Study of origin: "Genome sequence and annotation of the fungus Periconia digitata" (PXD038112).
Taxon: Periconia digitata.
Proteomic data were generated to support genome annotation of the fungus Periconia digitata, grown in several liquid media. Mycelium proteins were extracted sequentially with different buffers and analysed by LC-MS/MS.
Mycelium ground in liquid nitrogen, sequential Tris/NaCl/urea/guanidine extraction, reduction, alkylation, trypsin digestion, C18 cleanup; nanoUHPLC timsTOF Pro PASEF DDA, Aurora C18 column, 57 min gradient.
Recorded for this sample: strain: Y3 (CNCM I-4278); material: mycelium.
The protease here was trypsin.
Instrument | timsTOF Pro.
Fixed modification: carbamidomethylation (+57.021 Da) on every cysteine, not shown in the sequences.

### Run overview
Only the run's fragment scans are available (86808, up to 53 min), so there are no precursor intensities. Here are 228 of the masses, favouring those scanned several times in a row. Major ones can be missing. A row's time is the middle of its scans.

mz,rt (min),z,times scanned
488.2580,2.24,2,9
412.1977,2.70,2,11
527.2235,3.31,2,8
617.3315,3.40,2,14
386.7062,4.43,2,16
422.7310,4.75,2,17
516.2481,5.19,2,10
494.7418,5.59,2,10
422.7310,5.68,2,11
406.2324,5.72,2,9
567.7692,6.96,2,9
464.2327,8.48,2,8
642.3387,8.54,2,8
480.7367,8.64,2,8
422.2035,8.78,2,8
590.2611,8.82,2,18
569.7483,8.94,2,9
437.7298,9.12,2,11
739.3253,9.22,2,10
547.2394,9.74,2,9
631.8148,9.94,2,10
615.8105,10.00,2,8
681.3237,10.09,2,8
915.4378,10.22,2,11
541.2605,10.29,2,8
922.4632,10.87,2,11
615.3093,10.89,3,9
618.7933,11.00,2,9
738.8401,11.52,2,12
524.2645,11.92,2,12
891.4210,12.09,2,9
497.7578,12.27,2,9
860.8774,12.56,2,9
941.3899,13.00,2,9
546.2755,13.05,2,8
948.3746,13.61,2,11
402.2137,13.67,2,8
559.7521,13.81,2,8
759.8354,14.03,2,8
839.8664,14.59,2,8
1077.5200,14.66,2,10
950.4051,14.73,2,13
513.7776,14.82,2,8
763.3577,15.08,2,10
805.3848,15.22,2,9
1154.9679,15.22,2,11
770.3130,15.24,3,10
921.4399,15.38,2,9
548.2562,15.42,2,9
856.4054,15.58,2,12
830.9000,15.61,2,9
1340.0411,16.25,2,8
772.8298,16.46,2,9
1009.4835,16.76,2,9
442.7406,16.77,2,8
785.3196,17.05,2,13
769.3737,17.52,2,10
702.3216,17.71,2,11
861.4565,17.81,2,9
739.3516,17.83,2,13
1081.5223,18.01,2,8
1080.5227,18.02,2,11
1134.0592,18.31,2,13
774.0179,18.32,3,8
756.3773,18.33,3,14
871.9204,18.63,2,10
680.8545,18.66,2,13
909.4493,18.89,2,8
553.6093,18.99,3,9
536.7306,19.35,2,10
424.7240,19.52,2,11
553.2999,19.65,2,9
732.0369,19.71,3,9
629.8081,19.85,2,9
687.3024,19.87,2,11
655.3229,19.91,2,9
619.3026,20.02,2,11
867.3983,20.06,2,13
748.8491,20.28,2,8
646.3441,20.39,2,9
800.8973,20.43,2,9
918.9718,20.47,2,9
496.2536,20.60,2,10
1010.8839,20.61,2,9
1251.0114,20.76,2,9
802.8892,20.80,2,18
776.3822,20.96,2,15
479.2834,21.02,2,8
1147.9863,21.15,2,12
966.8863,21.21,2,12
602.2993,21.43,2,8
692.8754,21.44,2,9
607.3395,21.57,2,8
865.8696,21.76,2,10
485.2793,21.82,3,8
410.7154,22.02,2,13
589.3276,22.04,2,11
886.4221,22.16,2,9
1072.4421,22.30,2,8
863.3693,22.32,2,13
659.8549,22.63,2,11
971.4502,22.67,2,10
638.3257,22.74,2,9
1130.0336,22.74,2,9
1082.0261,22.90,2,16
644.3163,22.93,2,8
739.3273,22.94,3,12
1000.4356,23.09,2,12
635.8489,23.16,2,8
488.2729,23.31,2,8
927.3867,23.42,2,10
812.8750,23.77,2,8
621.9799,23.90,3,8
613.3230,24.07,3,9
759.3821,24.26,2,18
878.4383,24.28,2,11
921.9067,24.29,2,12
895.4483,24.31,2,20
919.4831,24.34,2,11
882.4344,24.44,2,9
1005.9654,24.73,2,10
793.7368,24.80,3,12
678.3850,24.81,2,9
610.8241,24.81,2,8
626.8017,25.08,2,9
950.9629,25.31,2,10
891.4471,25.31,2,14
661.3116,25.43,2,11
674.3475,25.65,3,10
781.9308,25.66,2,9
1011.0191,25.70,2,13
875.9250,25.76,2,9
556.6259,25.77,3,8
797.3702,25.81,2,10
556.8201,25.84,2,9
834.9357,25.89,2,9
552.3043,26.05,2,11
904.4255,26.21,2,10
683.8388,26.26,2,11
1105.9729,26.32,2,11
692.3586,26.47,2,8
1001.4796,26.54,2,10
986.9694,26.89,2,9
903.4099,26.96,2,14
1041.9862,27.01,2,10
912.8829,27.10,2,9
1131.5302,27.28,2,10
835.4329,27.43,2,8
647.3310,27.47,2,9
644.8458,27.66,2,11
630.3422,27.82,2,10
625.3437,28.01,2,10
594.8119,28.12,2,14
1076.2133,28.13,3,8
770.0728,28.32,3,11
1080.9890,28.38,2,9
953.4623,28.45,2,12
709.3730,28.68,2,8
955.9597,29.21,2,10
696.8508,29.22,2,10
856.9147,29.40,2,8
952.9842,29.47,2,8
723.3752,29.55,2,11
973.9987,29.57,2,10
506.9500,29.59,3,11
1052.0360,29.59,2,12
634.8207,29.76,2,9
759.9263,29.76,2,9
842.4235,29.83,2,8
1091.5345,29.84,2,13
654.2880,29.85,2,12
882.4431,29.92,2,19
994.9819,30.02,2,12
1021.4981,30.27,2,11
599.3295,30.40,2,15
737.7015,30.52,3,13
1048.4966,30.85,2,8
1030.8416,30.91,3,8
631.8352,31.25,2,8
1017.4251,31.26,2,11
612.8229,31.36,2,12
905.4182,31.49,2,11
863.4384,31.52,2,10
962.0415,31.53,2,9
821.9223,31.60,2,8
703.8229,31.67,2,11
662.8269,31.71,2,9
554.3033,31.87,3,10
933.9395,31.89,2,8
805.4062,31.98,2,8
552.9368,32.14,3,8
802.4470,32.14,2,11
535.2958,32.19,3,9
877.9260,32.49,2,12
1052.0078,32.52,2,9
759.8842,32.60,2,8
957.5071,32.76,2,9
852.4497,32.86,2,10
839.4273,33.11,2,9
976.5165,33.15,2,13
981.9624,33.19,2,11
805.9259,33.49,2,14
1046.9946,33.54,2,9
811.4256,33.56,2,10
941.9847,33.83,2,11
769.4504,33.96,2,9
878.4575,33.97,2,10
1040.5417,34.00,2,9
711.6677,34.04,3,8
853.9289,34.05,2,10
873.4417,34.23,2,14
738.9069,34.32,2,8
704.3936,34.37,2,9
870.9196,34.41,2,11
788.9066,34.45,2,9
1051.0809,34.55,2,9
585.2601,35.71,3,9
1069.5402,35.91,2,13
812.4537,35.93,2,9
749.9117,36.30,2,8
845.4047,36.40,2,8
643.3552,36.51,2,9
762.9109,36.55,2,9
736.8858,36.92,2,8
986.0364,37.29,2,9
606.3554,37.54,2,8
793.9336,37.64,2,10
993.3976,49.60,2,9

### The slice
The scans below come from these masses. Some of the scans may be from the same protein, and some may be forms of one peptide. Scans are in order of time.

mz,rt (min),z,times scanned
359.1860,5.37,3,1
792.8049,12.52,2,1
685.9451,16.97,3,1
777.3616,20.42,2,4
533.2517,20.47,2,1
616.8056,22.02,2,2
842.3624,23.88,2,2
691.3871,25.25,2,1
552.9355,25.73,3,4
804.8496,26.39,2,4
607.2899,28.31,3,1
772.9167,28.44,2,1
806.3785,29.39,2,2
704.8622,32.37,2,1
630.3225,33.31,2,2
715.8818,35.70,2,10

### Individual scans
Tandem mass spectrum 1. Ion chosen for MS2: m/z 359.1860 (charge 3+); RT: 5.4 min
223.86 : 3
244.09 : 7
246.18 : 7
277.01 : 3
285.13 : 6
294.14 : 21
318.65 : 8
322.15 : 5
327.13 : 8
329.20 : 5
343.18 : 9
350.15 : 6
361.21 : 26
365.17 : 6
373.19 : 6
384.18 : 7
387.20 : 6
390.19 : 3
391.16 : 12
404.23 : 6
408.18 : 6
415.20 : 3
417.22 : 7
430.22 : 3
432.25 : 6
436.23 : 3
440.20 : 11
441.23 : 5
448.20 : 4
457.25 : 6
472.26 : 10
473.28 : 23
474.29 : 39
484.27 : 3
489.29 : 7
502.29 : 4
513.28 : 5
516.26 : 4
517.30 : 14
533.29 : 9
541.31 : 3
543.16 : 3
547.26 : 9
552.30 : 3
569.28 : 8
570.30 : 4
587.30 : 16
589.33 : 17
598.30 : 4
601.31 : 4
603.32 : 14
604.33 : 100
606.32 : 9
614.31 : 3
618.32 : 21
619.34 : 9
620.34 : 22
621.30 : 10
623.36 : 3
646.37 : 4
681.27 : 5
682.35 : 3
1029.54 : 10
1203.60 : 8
Peak annotations: none
Interpretation: unassigned

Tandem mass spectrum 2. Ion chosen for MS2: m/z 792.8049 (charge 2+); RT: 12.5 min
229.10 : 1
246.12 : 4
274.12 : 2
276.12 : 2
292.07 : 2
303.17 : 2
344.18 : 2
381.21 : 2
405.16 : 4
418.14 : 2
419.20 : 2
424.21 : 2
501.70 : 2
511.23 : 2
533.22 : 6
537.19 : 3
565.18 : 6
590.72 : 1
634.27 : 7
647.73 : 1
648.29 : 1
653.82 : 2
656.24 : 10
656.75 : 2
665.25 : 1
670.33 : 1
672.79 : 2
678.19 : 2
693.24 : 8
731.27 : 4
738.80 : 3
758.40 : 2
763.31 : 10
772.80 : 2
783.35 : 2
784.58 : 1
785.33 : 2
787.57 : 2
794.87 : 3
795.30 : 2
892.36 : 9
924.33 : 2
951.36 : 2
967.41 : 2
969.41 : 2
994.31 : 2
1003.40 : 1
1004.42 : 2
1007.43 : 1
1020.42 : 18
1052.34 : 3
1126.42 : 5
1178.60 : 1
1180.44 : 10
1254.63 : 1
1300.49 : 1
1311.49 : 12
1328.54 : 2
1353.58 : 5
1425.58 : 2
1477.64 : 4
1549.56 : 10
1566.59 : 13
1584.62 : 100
Peak annotations:
y2 +QR 303.17
y4 +DD 533.22
y5 +T 634.27
y6 +E 763.31
y7 +E 892.36
y8 +Q 1020.42
y9 +C 1180.44
y9^2 590.72
y10 +M 1311.49
y10^2 656.24
b2 +CI 274.12
b3 +M 405.16
b4 +C 565.18
b5 +Q 693.24
y8-17 1003.40
y8-18^2 501.70
y10-17^2 647.73
a2 246.12
a4 537.19
a5 665.25
int CQE 418.14
Interpretation: CIMCQEETDDQR - near certain, 99%
Protein: E3 ubiquitin-protein ligase (PDIGIT_LOCUS8332, A0A9W4XKS1)

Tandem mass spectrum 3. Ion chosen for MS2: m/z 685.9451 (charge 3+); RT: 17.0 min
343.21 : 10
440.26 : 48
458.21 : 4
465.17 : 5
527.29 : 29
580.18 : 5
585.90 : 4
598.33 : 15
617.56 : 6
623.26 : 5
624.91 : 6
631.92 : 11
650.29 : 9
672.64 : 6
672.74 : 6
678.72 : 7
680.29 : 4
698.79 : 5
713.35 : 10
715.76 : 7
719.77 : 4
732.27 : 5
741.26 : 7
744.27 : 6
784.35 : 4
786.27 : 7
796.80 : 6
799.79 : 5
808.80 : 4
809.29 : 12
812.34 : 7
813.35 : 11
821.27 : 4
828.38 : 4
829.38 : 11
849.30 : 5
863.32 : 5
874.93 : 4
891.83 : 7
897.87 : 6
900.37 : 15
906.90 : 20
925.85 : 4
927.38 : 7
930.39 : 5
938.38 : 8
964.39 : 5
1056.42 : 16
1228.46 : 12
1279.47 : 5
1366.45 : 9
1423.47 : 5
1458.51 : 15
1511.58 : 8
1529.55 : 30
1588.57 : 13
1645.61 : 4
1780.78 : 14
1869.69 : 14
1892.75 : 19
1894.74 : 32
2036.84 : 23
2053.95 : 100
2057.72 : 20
Peak annotations:
y3 +PAR 343.21
y4 +P 440.26
y5 +S 527.29
y6 +A 598.33
y7 +D 713.35
y8 +D 828.38
b6 812.34
b7 +D 927.38
b8 +E 1056.42
b10 +GD 1228.46
b12 +DD 1458.51
b13 +A 1529.55
b14^2 +S 808.80
y16-18^2 897.87
b14-18^2 799.79
precursor-17^3 680.29
Interpretation: DKFEEYDEGDDDASPPAR - near certain, 99%
Protein: ENTH domain-containing protein (PDIGIT_LOCUS7865, A0A9W4UGW8)

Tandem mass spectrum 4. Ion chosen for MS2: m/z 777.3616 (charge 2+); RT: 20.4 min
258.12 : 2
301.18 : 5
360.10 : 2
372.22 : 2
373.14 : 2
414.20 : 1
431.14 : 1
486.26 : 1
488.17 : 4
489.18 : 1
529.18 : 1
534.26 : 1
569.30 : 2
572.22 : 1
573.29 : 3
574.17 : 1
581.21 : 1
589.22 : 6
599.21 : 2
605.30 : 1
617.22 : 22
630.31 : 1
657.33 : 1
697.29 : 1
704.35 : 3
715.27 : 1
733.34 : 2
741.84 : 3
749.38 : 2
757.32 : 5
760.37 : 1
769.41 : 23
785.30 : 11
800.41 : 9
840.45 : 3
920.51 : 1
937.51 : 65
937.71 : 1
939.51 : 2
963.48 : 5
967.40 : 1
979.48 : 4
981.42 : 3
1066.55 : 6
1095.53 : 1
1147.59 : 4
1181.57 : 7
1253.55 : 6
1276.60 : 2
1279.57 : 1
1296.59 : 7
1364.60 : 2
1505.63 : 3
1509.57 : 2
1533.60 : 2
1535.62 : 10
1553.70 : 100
Peak annotations:
y3 +PGK 301.18
y4 +A 372.22
y5 +N 486.26
y6 +S 573.29
y8 +PV 769.41
y9 +A 840.45
y10 +P 937.51
y11 +E 1066.55
y12 +D 1181.57
y13 +D 1296.59
y14^2 +W 741.84
b2 +AW 258.12
b3 +D 373.14
b4 +D 488.17
b5 +E 617.22
b7 +PA 785.30
b9 +PV 981.42
b12 +SNA 1253.55
y13-17 1279.57
b5-18 599.21
a5 589.22
Interpretation: AWDDEPAPVSNAPGK - near certain, 99%
Protein: ENTH domain-containing protein (PDIGIT_LOCUS7865, A0A9W4UGW8)

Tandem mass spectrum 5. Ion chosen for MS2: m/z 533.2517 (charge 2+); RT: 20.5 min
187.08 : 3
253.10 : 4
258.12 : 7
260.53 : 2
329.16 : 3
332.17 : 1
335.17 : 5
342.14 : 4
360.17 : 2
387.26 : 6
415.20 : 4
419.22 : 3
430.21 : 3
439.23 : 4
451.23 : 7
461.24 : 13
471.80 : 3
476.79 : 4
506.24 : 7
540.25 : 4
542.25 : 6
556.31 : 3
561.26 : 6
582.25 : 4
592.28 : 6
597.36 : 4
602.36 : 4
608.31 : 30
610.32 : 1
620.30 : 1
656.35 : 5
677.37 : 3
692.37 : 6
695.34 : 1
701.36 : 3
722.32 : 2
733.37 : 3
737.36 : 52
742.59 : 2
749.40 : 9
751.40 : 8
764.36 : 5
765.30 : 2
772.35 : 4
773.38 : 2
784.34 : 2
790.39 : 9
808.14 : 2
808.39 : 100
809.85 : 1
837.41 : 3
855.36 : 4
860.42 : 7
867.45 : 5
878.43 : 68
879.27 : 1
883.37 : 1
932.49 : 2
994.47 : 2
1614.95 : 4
Peak annotations: none
Interpretation: no peptide assigned

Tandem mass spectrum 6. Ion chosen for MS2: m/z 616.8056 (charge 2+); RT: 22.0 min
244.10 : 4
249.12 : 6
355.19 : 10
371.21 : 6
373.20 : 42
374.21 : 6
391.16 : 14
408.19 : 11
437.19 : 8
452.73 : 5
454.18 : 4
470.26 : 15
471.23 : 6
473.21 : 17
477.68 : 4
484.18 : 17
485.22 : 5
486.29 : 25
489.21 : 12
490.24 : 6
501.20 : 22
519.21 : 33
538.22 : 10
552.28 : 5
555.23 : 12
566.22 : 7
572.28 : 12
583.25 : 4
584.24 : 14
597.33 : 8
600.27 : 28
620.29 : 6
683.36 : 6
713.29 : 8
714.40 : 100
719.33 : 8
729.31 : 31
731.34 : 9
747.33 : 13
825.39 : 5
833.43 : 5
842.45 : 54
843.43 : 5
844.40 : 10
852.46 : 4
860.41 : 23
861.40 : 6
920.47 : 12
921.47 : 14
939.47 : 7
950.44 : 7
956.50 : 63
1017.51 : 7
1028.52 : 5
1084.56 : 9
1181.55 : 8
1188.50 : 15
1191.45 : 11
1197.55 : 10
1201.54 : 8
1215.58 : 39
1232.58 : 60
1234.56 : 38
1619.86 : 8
Peak annotations:
y3 +KPE 373.20
y4 +I 486.29
y6 +VE 714.40
y7 +Q 842.45
y8 +N 956.50
y9^2 +F 552.28
b3 +EFN 391.16
b4 +Q 519.21
b6 +VE 747.33
b7 +I 860.41
y3-18 355.19
y5-18 597.33
y8-17 939.47
b4-18 501.20
b5-18 600.27
b6-18 729.31
a2 249.12
a6 719.33
int QVEI 470.26
Interpretation: EFNQVEIKPE - near certain, 99%
Protein: 40S ribosomal protein S15 (PDIGIT_LOCUS2330, A0A9W4U4V6)

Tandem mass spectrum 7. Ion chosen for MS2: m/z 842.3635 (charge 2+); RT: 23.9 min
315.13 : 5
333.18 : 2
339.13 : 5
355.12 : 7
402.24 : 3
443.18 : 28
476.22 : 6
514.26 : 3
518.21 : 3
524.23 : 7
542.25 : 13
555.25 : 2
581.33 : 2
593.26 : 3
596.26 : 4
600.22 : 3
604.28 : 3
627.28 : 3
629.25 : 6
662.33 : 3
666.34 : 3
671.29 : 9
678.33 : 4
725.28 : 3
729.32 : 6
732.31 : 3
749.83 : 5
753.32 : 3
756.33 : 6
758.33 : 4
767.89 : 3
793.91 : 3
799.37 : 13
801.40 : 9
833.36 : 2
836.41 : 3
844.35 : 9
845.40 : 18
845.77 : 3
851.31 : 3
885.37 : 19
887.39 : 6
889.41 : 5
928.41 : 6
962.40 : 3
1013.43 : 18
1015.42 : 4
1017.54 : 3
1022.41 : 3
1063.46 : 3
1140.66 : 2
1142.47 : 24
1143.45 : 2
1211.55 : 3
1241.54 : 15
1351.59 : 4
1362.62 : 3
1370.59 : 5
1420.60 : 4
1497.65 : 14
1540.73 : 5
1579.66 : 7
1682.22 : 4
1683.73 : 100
Peak annotations:
y3 +SAR 333.18
y5 +ME 593.26
y6 +Y 756.33
y7 +E 885.37
y9 +GA 1013.43
y10 +E 1142.47
y11 +V 1241.54
y14 +QGA 1497.65
b3 +DAQ 315.13
b5 +GA 443.18
b6 +V 542.25
b7 +E 671.29
b9 +GA 799.37
y13-18 1351.59
b4-17 355.12
a6 514.26
precursor-18^2 833.36
Interpretation: DAQGAVEGAEYMESAR - near certain, 99%
Protein: E3 ubiquitin-protein ligase (PDIGIT_LOCUS8332, A0A9W4XKS1)

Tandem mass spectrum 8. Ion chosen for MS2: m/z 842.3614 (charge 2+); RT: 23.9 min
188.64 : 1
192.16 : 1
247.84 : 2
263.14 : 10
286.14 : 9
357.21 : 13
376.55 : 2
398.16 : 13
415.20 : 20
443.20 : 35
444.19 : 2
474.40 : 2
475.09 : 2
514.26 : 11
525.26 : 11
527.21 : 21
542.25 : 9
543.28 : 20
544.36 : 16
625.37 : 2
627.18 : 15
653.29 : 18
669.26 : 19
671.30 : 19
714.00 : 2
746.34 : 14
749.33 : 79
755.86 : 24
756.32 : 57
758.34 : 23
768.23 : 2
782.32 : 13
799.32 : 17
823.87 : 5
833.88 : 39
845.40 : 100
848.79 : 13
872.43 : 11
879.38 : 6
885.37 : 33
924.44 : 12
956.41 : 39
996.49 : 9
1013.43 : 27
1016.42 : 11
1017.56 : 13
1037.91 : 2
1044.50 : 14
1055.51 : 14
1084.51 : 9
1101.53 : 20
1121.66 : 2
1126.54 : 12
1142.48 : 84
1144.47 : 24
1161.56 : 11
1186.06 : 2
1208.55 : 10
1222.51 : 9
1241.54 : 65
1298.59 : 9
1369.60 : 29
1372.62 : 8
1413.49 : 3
Same precursor as scan 7 and at about the same time. Recurring here: scan 7's b6, b7, y6, y7, y9, y10 and y11.
Peak annotations:
y6 756.32
y7 +E 885.37
y8 +A 956.41
y9 +G 1013.43
y10 +E 1142.48
y11 +V 1241.54
y13 +GA 1369.60
y14^2 +Q 749.33
b5 443.20
b6 +V 542.25
b7 +E 671.30
b12 1222.51
b7-18 653.29
a6 514.26
Interpretation: DAQGAVEGAEYMESAR - near certain, 99%
Protein: E3 ubiquitin-protein ligase (PDIGIT_LOCUS8332, A0A9W4XKS1)

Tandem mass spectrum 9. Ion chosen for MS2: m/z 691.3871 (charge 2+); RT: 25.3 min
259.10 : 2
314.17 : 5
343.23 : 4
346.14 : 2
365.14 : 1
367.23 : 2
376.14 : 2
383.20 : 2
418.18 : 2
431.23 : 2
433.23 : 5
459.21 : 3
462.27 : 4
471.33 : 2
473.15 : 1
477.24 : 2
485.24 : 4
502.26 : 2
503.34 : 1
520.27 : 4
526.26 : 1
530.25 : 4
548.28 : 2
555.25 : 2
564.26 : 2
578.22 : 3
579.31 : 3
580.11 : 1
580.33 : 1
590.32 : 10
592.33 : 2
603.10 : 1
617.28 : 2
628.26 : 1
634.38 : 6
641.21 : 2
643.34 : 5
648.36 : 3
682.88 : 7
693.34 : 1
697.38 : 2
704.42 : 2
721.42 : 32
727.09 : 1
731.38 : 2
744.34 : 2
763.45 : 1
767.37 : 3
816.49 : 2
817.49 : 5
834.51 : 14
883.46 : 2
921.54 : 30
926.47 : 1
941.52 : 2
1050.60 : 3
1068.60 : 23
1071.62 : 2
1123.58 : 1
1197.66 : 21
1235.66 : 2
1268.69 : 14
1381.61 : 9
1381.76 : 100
Peak annotations:
y3 +PVK 343.23
y4 +K 471.33
y5 +Y 634.38
y6 +S 721.42
y7 +I 834.51
y8 +S 921.54
y9 +F 1068.60
y10 +E 1197.66
y11 +A 1268.69
b3 +LAE 314.17
b5 +FS 548.28
b9^2 520.27
b11 +PV 1235.66
y7-18 816.49
y7-17 817.49
y9-18 1050.60
y10-18^2 590.32
b6-18 643.34
precursor-17^2 682.88
Interpretation: LAEFSISYKPVK - near certain, 99%
Protein: 40S ribosomal protein S15 (PDIGIT_LOCUS2330, A0A9W4U4V6)

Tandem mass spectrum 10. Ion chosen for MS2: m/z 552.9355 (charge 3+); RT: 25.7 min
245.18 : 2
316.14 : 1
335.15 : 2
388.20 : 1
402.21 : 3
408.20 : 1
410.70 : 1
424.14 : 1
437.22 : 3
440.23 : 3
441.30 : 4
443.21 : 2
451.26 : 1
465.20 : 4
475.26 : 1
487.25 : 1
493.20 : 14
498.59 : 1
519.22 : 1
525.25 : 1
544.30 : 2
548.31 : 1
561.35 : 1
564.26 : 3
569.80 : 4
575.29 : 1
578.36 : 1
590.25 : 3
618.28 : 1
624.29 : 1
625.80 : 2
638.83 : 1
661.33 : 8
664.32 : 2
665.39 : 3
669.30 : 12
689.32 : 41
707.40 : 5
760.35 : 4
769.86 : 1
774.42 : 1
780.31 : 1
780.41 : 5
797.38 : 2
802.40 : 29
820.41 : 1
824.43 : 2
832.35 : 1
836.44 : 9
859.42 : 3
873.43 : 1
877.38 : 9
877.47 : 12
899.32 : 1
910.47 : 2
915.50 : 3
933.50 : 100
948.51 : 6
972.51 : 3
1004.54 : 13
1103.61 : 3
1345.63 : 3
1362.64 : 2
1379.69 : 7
Compared with scan 6, the neutral mass is about 424.19 Da heavier. Shared peaks include that scan's b4. Shifted by that mass: that scan's y3 to 797.38 (y7 here), y4 to 910.47 (y8 here).
Peak annotations:
y4 443.21
y6 +PE 669.30
y6^2 335.15
y7 +K 797.38
y8 +I 910.47
y10^2 +VE 569.80
b4 519.22
b5 +V 618.28
b11 1345.63
b11-18^2 664.32
Interpretation: EFNQVEIKPEMVGH - very likely, 85%
Protein: 40S ribosomal protein S15 (PDIGIT_LOCUS2330, A0A9W4U4V6)

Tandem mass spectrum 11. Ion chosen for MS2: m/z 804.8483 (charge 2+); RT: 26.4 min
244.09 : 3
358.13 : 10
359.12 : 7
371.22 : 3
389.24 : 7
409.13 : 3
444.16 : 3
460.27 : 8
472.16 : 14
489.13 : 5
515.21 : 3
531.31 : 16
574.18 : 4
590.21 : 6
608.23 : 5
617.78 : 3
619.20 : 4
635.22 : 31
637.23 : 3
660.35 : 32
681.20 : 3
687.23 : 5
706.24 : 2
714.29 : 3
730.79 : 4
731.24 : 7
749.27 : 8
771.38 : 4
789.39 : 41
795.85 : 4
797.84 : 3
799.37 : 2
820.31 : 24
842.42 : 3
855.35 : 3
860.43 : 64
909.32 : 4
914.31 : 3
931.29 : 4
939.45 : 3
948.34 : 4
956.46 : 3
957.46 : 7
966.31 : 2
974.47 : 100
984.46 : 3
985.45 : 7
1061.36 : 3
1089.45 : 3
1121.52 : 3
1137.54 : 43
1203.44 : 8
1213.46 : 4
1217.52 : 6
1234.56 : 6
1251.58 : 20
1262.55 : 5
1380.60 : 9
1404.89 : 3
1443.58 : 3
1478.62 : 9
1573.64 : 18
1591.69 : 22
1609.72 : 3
Peak annotations:
y3 +ELK 389.24
y4 +A 460.27
y5 +A 531.31
y6 +E 660.35
y7 +E 789.39
y8 +A 860.43
y9 +N 974.47
y10 +Y 1137.54
y11 +N 1251.58
y12 +E 1380.60
b3 +[+42.0106]-ADE 358.13
b4 +N 472.16
b5 +Y 635.22
b6 +N 749.27
b7 +A 820.31
y3-18 371.22
y7-18 771.38
y8-18 842.42
y9-18 956.46
y9-17 957.46
y11-17 1234.56
y11-17^2 617.78
y13-17 1478.62
b9-17 1061.36
b11-17 1203.44
precursor-18^2 795.85
int EN 244.09
Interpretation: [+42.0106]-ADENYNAEEAAELK - near certain, 99%
Protein: 40S ribosomal protein S15 (PDIGIT_LOCUS2330, A0A9W4U4V6)

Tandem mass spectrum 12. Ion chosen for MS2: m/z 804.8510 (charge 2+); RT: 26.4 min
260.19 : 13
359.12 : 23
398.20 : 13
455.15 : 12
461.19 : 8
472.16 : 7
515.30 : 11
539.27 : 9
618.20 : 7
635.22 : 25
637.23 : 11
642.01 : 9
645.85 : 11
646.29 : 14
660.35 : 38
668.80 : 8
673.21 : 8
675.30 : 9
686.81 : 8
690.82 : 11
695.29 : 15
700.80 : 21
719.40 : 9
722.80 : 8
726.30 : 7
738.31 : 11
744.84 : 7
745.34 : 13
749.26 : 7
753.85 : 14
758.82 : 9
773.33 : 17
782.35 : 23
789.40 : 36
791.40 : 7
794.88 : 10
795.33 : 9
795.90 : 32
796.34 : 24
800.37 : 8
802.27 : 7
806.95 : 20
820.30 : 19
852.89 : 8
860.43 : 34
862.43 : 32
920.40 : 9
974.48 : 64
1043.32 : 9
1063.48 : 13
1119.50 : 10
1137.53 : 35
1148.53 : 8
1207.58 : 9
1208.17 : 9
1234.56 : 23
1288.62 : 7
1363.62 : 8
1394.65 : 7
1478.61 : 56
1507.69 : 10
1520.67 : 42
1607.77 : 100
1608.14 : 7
The same precursor as scan 11 and at about the same time. Shared peaks include scan 11's b5, b6, b7, y6, y7, y8, y9 and y10.
Peak annotations:
y2 +LK 260.19
y6 660.35
y7 +E 789.40
y8 +A 860.43
y9 +N 974.48
y10 +Y 1137.53
y12^2 +EN 690.82
b4 472.16
b5 +Y 635.22
b6 +N 749.26
b7 +A 820.30
y10-18 1119.50
y11-17 1234.56
y12-17 1363.62
y13-17 1478.61
b5-17 618.20
precursor-17^2 796.34
Interpretation: [+42.0106]-ADENYNAEEAAELK - near certain, 99%
Protein: 40S ribosomal protein S15 (PDIGIT_LOCUS2330, A0A9W4U4V6)

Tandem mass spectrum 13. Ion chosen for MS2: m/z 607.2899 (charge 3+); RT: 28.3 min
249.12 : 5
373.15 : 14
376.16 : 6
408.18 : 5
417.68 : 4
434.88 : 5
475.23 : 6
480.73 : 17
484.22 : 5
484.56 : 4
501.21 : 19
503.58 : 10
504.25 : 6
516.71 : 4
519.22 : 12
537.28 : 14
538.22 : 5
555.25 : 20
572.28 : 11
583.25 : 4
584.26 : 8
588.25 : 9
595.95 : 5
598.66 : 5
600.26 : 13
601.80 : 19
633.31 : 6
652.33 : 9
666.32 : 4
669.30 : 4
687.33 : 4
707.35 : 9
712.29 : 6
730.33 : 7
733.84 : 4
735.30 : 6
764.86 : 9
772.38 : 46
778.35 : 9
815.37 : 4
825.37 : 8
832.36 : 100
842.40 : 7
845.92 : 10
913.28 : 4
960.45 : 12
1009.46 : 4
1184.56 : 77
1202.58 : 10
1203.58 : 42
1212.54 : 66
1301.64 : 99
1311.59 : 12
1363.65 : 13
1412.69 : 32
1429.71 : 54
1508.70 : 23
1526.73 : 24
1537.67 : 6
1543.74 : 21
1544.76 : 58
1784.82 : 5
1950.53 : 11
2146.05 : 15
Against scan 10, the neutral mass is about 163.06 Da heavier. Shared peaks include scan 10's b4. Moved by the same mass: that scan's y6 to 832.36 (y7 here), y7 to 960.45 (y8 here).
Peak annotations:
y3 +GHY 376.16
y4 +V 475.23
y6 +EM 735.30
y7 +P 832.36
y8 +K 960.45
y8^2 480.73
y9^2 +I 537.28
y10 +E 1202.58
y10^2 601.80
y11 +V 1301.64
y12 +Q 1429.71
y13 +N 1543.74
y13^2 772.38
y14^2 +F 845.92
b4 519.22
y10-18 1184.56
y12-17 1412.69
y13-17 1526.73
b3-18 373.15
b4-18 501.21
b5-18 600.26
b7-18 842.40
a2 249.12
Interpretation: EFNQVEIKPEMVGHY - near certain, 99%
Protein: 40S ribosomal protein S15 (PDIGIT_LOCUS2330, A0A9W4U4V6)

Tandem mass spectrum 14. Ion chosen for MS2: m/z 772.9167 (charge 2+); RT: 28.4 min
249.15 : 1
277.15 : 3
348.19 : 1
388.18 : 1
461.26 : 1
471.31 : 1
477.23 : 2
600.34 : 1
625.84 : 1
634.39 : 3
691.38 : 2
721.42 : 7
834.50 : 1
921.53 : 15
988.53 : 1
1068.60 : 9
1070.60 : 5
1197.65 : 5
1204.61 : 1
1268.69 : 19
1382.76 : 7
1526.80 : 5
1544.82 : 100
Relative to scan 9, the neutral mass is about 163.06 Da heavier. Recurring here: scan 9's y5, y6, y7, y8, y9, y10 and y11. Shifted by that mass: scan 9's b3 to 477.23 (b4 here).
Peak annotations:
y5 634.39
y6 +S 721.42
y7 +I 834.50
y8 +S 921.53
y9 +F 1068.60
y10 +E 1197.65
y11 +A 1268.69
y12^2 +L 691.38
b2 +YL 277.15
b3 +A 348.19
b4 +E 477.23
y11-18^2 625.84
a2 249.15
precursor 1544.82
Interpretation: YLAEFSISYKPVK - near certain, 99%
Protein: 40S ribosomal protein S15 (PDIGIT_LOCUS2330, A0A9W4U4V6)

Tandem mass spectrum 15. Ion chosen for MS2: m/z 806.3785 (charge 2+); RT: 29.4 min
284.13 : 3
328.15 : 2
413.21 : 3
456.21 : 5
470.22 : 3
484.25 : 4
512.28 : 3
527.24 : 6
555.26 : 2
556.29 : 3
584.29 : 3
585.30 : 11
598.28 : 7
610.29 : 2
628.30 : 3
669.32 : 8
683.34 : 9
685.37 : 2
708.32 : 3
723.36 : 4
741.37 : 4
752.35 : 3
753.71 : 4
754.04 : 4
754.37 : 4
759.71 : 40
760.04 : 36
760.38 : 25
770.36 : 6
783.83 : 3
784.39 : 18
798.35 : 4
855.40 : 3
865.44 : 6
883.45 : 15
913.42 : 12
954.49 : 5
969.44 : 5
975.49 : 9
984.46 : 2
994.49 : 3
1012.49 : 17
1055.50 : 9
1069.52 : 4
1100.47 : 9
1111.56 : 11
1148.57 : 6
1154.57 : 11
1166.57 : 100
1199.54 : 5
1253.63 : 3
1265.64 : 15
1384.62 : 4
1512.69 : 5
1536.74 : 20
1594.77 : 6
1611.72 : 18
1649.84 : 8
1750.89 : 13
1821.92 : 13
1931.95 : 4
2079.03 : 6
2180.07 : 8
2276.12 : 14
Peak annotations:
y6 708.32
y7 +F 855.40
y8 +N 969.44
y9 +M 1100.47
y10 +V 1199.54
y12 +NA 1384.62
y13 +Q 1512.69
b4 413.21
b5 +V 512.28
Interpretation: VQNAVMNFTEMEAK - very likely, 90%
Protein: ENTH domain-containing protein (PDIGIT_LOCUS7865, A0A9W4UGW8)

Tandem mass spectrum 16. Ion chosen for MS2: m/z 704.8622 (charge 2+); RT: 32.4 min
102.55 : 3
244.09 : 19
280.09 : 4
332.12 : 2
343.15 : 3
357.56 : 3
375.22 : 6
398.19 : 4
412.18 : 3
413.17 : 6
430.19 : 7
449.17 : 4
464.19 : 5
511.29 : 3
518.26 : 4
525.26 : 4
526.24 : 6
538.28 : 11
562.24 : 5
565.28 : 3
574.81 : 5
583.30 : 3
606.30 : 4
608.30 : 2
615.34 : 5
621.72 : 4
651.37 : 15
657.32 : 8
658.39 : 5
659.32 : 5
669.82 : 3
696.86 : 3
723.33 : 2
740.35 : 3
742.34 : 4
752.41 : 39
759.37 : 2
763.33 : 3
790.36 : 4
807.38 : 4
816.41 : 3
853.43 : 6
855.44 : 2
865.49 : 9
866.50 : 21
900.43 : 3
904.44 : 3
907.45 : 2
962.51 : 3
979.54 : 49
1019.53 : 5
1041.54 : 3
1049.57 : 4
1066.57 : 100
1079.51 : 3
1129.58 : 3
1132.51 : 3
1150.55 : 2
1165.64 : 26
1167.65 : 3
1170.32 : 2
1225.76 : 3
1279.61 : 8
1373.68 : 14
Peak annotations:
y3 +DLK 375.22
y4 +Y 538.28
y5 +L 651.37
y6 +T 752.41
y7 +L 865.49
y8 +N 979.54
y9 +S 1066.57
y10 +V 1165.64
b3 +DQV 343.15
b4 +S 430.19
b6 +NL 657.32
y8-17 962.51
y10-17^2 574.81
b4-18 412.18
b4-17 413.17
b7-18 740.35
b8-18 853.43
b10-17 1132.51
Interpretation: DQVSNLTLYDLK - near certain, 99%
Protein: ENTH domain-containing protein (PDIGIT_LOCUS7865, A0A9W4UGW8)

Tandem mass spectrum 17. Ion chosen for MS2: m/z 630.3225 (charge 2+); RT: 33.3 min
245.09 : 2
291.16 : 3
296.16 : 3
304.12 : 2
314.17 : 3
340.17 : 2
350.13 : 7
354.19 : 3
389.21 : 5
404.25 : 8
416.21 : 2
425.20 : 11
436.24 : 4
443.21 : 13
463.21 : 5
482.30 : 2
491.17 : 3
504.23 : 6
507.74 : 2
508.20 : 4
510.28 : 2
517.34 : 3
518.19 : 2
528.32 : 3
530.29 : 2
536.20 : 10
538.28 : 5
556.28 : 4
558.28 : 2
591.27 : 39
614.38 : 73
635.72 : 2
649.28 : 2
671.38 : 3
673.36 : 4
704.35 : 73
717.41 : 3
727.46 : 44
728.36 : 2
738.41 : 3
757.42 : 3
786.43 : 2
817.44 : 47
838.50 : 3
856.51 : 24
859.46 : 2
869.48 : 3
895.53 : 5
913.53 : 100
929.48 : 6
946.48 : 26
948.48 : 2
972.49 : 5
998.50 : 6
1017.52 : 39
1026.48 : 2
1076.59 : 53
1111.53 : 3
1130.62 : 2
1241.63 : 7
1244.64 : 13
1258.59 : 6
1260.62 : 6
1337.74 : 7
Peak annotations:
y3 +VDR 389.21
y4 +D 504.23
y5 +S 591.27
y6 +L 704.35
y7 +L 817.44
y8 +E 946.48
y9 +A 1017.52
y10 +L 1130.62
b3 +ELA 314.17
b4 +E 443.21
b5 +L 556.28
b3-18 296.16
b4-18 425.20
b5-18 538.28
b7-18 738.41
Interpretation: ELAELLSDVDR - near certain, 99%
Protein: ENTH domain-containing protein (PDIGIT_LOCUS7865, A0A9W4UGW8)

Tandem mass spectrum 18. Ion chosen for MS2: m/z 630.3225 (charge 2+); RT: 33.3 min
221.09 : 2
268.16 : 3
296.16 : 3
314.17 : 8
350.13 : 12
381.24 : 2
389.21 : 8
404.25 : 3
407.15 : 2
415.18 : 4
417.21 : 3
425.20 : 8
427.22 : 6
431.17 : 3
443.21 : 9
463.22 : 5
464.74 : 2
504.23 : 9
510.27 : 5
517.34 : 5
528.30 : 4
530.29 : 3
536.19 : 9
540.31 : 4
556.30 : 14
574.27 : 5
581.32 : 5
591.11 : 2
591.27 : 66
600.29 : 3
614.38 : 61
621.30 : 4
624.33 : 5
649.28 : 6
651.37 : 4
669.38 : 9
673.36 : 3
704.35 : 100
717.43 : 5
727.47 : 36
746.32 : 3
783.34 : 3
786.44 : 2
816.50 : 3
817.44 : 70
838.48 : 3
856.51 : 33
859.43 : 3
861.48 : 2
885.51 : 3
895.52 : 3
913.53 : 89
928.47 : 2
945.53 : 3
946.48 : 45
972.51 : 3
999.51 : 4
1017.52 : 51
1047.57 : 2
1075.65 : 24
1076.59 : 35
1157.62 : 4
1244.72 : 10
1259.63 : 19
Same precursor as scan 17 and at about the same time. Shared peaks include scan 17's b5, y3, y4, y5, y6, y7, y8 and y9.
Peak annotations:
y3 +VDR 389.21
y4 +D 504.23
y5 +S 591.27
y6 +L 704.35
y7 +L 817.44
y8 +E 946.48
y9 +A 1017.52
b3 +ELA 314.17
b4 +E 443.21
b5 +L 556.30
b6 +L 669.38
y8-18 928.47
y8-18^2 464.74
y9-18 999.51
b3-18 296.16
b4-18 425.20
b6-18 651.37
a5 528.30
precursor 1259.63
Interpretation: ELAELLSDVDR - near certain, 99%
Protein: ENTH domain-containing protein (PDIGIT_LOCUS7865, A0A9W4UGW8)

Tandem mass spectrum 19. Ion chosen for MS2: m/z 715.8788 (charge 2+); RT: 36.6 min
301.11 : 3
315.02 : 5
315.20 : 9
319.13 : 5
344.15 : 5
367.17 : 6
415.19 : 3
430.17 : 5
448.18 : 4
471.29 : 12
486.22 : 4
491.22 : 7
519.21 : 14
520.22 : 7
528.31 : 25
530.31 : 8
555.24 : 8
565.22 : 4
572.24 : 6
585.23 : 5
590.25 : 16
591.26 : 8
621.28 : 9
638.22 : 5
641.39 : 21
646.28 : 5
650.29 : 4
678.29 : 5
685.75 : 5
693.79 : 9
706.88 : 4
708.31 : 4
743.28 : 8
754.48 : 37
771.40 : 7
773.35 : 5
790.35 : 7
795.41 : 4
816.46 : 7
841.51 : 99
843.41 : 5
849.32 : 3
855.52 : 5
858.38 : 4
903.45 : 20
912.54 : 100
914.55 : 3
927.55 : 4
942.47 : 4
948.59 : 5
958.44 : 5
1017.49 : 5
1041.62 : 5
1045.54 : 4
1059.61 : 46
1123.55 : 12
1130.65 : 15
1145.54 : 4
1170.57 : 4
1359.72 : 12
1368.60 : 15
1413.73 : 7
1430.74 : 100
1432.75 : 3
Peak annotations:
y3 +APK 315.20
y5 +GV 471.29
y6 +G 528.31
y7 +L 641.39
y8 +L 754.48
y9 +S 841.51
y10 +A 912.54
y11 +F 1059.61
y11^2 530.31
y12 +A 1130.65
y15 +GGD 1359.72
b6 519.21
b7 +A 590.25
b10 +SLL 903.45
b12 +GG 1017.49
y11-18 1041.62
b7-18 572.24
b11-18 942.47
a6 491.22
precursor-18^2 706.88
Interpretation: AGGDAFASLLGGVAPK - near certain, 99%
Protein: ENTH domain-containing protein (PDIGIT_LOCUS7865, A0A9W4UGW8)

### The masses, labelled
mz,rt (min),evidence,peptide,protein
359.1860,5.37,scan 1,unknown,-
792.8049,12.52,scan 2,CIMCQEETDDQR,E3 ubiquitin-protein ligase (A0A9W4XKS1)
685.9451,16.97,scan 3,DKFEEYDEGDDDASPPAR,ENTH domain-containing protein (A0A9W4UGW8)
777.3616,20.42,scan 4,AWDDEPAPVSNAPGK,ENTH domain-containing protein (A0A9W4UGW8)
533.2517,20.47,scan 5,unknown,-
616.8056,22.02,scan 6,EFNQVEIKPE,40S ribosomal protein S15 (A0A9W4U4V6)
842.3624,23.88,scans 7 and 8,DAQGAVEGAEYMESAR,E3 ubiquitin-protein ligase (A0A9W4XKS1)
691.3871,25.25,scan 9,LAEFSISYKPVK,40S ribosomal protein S15 (A0A9W4U4V6)
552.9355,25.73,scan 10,EFNQVEIKPEMVGH,40S ribosomal protein S15 (A0A9W4U4V6)
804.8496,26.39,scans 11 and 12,[+42.0106]-ADENYNAEEAAELK,40S ribosomal protein S15 (A0A9W4U4V6)
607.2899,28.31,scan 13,EFNQVEIKPEMVGHY,40S ribosomal protein S15 (A0A9W4U4V6)
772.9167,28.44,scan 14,YLAEFSISYKPVK,40S ribosomal protein S15 (A0A9W4U4V6)
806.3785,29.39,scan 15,VQNAVMNFTEMEAK,ENTH domain-containing protein (A0A9W4UGW8)
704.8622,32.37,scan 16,DQVSNLTLYDLK,ENTH domain-containing protein (A0A9W4UGW8)
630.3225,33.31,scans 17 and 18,ELAELLSDVDR,ENTH domain-containing protein (A0A9W4UGW8)
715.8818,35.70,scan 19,AGGDAFASLLGGVAPK,ENTH domain-containing protein (A0A9W4UGW8)

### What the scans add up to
- Scans 2, 7 and 8: 2 peptides of E3 ubiquitin-protein ligase (PDIGIT_LOCUS8332, A0A9W4XKS1). These scans cover residues 68-83 and 1351-1362 of its 2137 residues.
- Scans 3, 4, 15, 16, 17, 18 and 19: 6 peptides of ENTH domain-containing protein (PDIGIT_LOCUS7865, A0A9W4UGW8). These scans cover residues 8-19, 25-38, 145-155, 234-251, 285-299 and 447-462 of its 515 residues.
- Scans 6, 9, 10, 11, 12, 13 and 14: 6 peptides of 40S ribosomal protein S15 (PDIGIT_LOCUS2330, A0A9W4U4V6). These scans cover residues 2-15 and 109-135 of its 153 residues.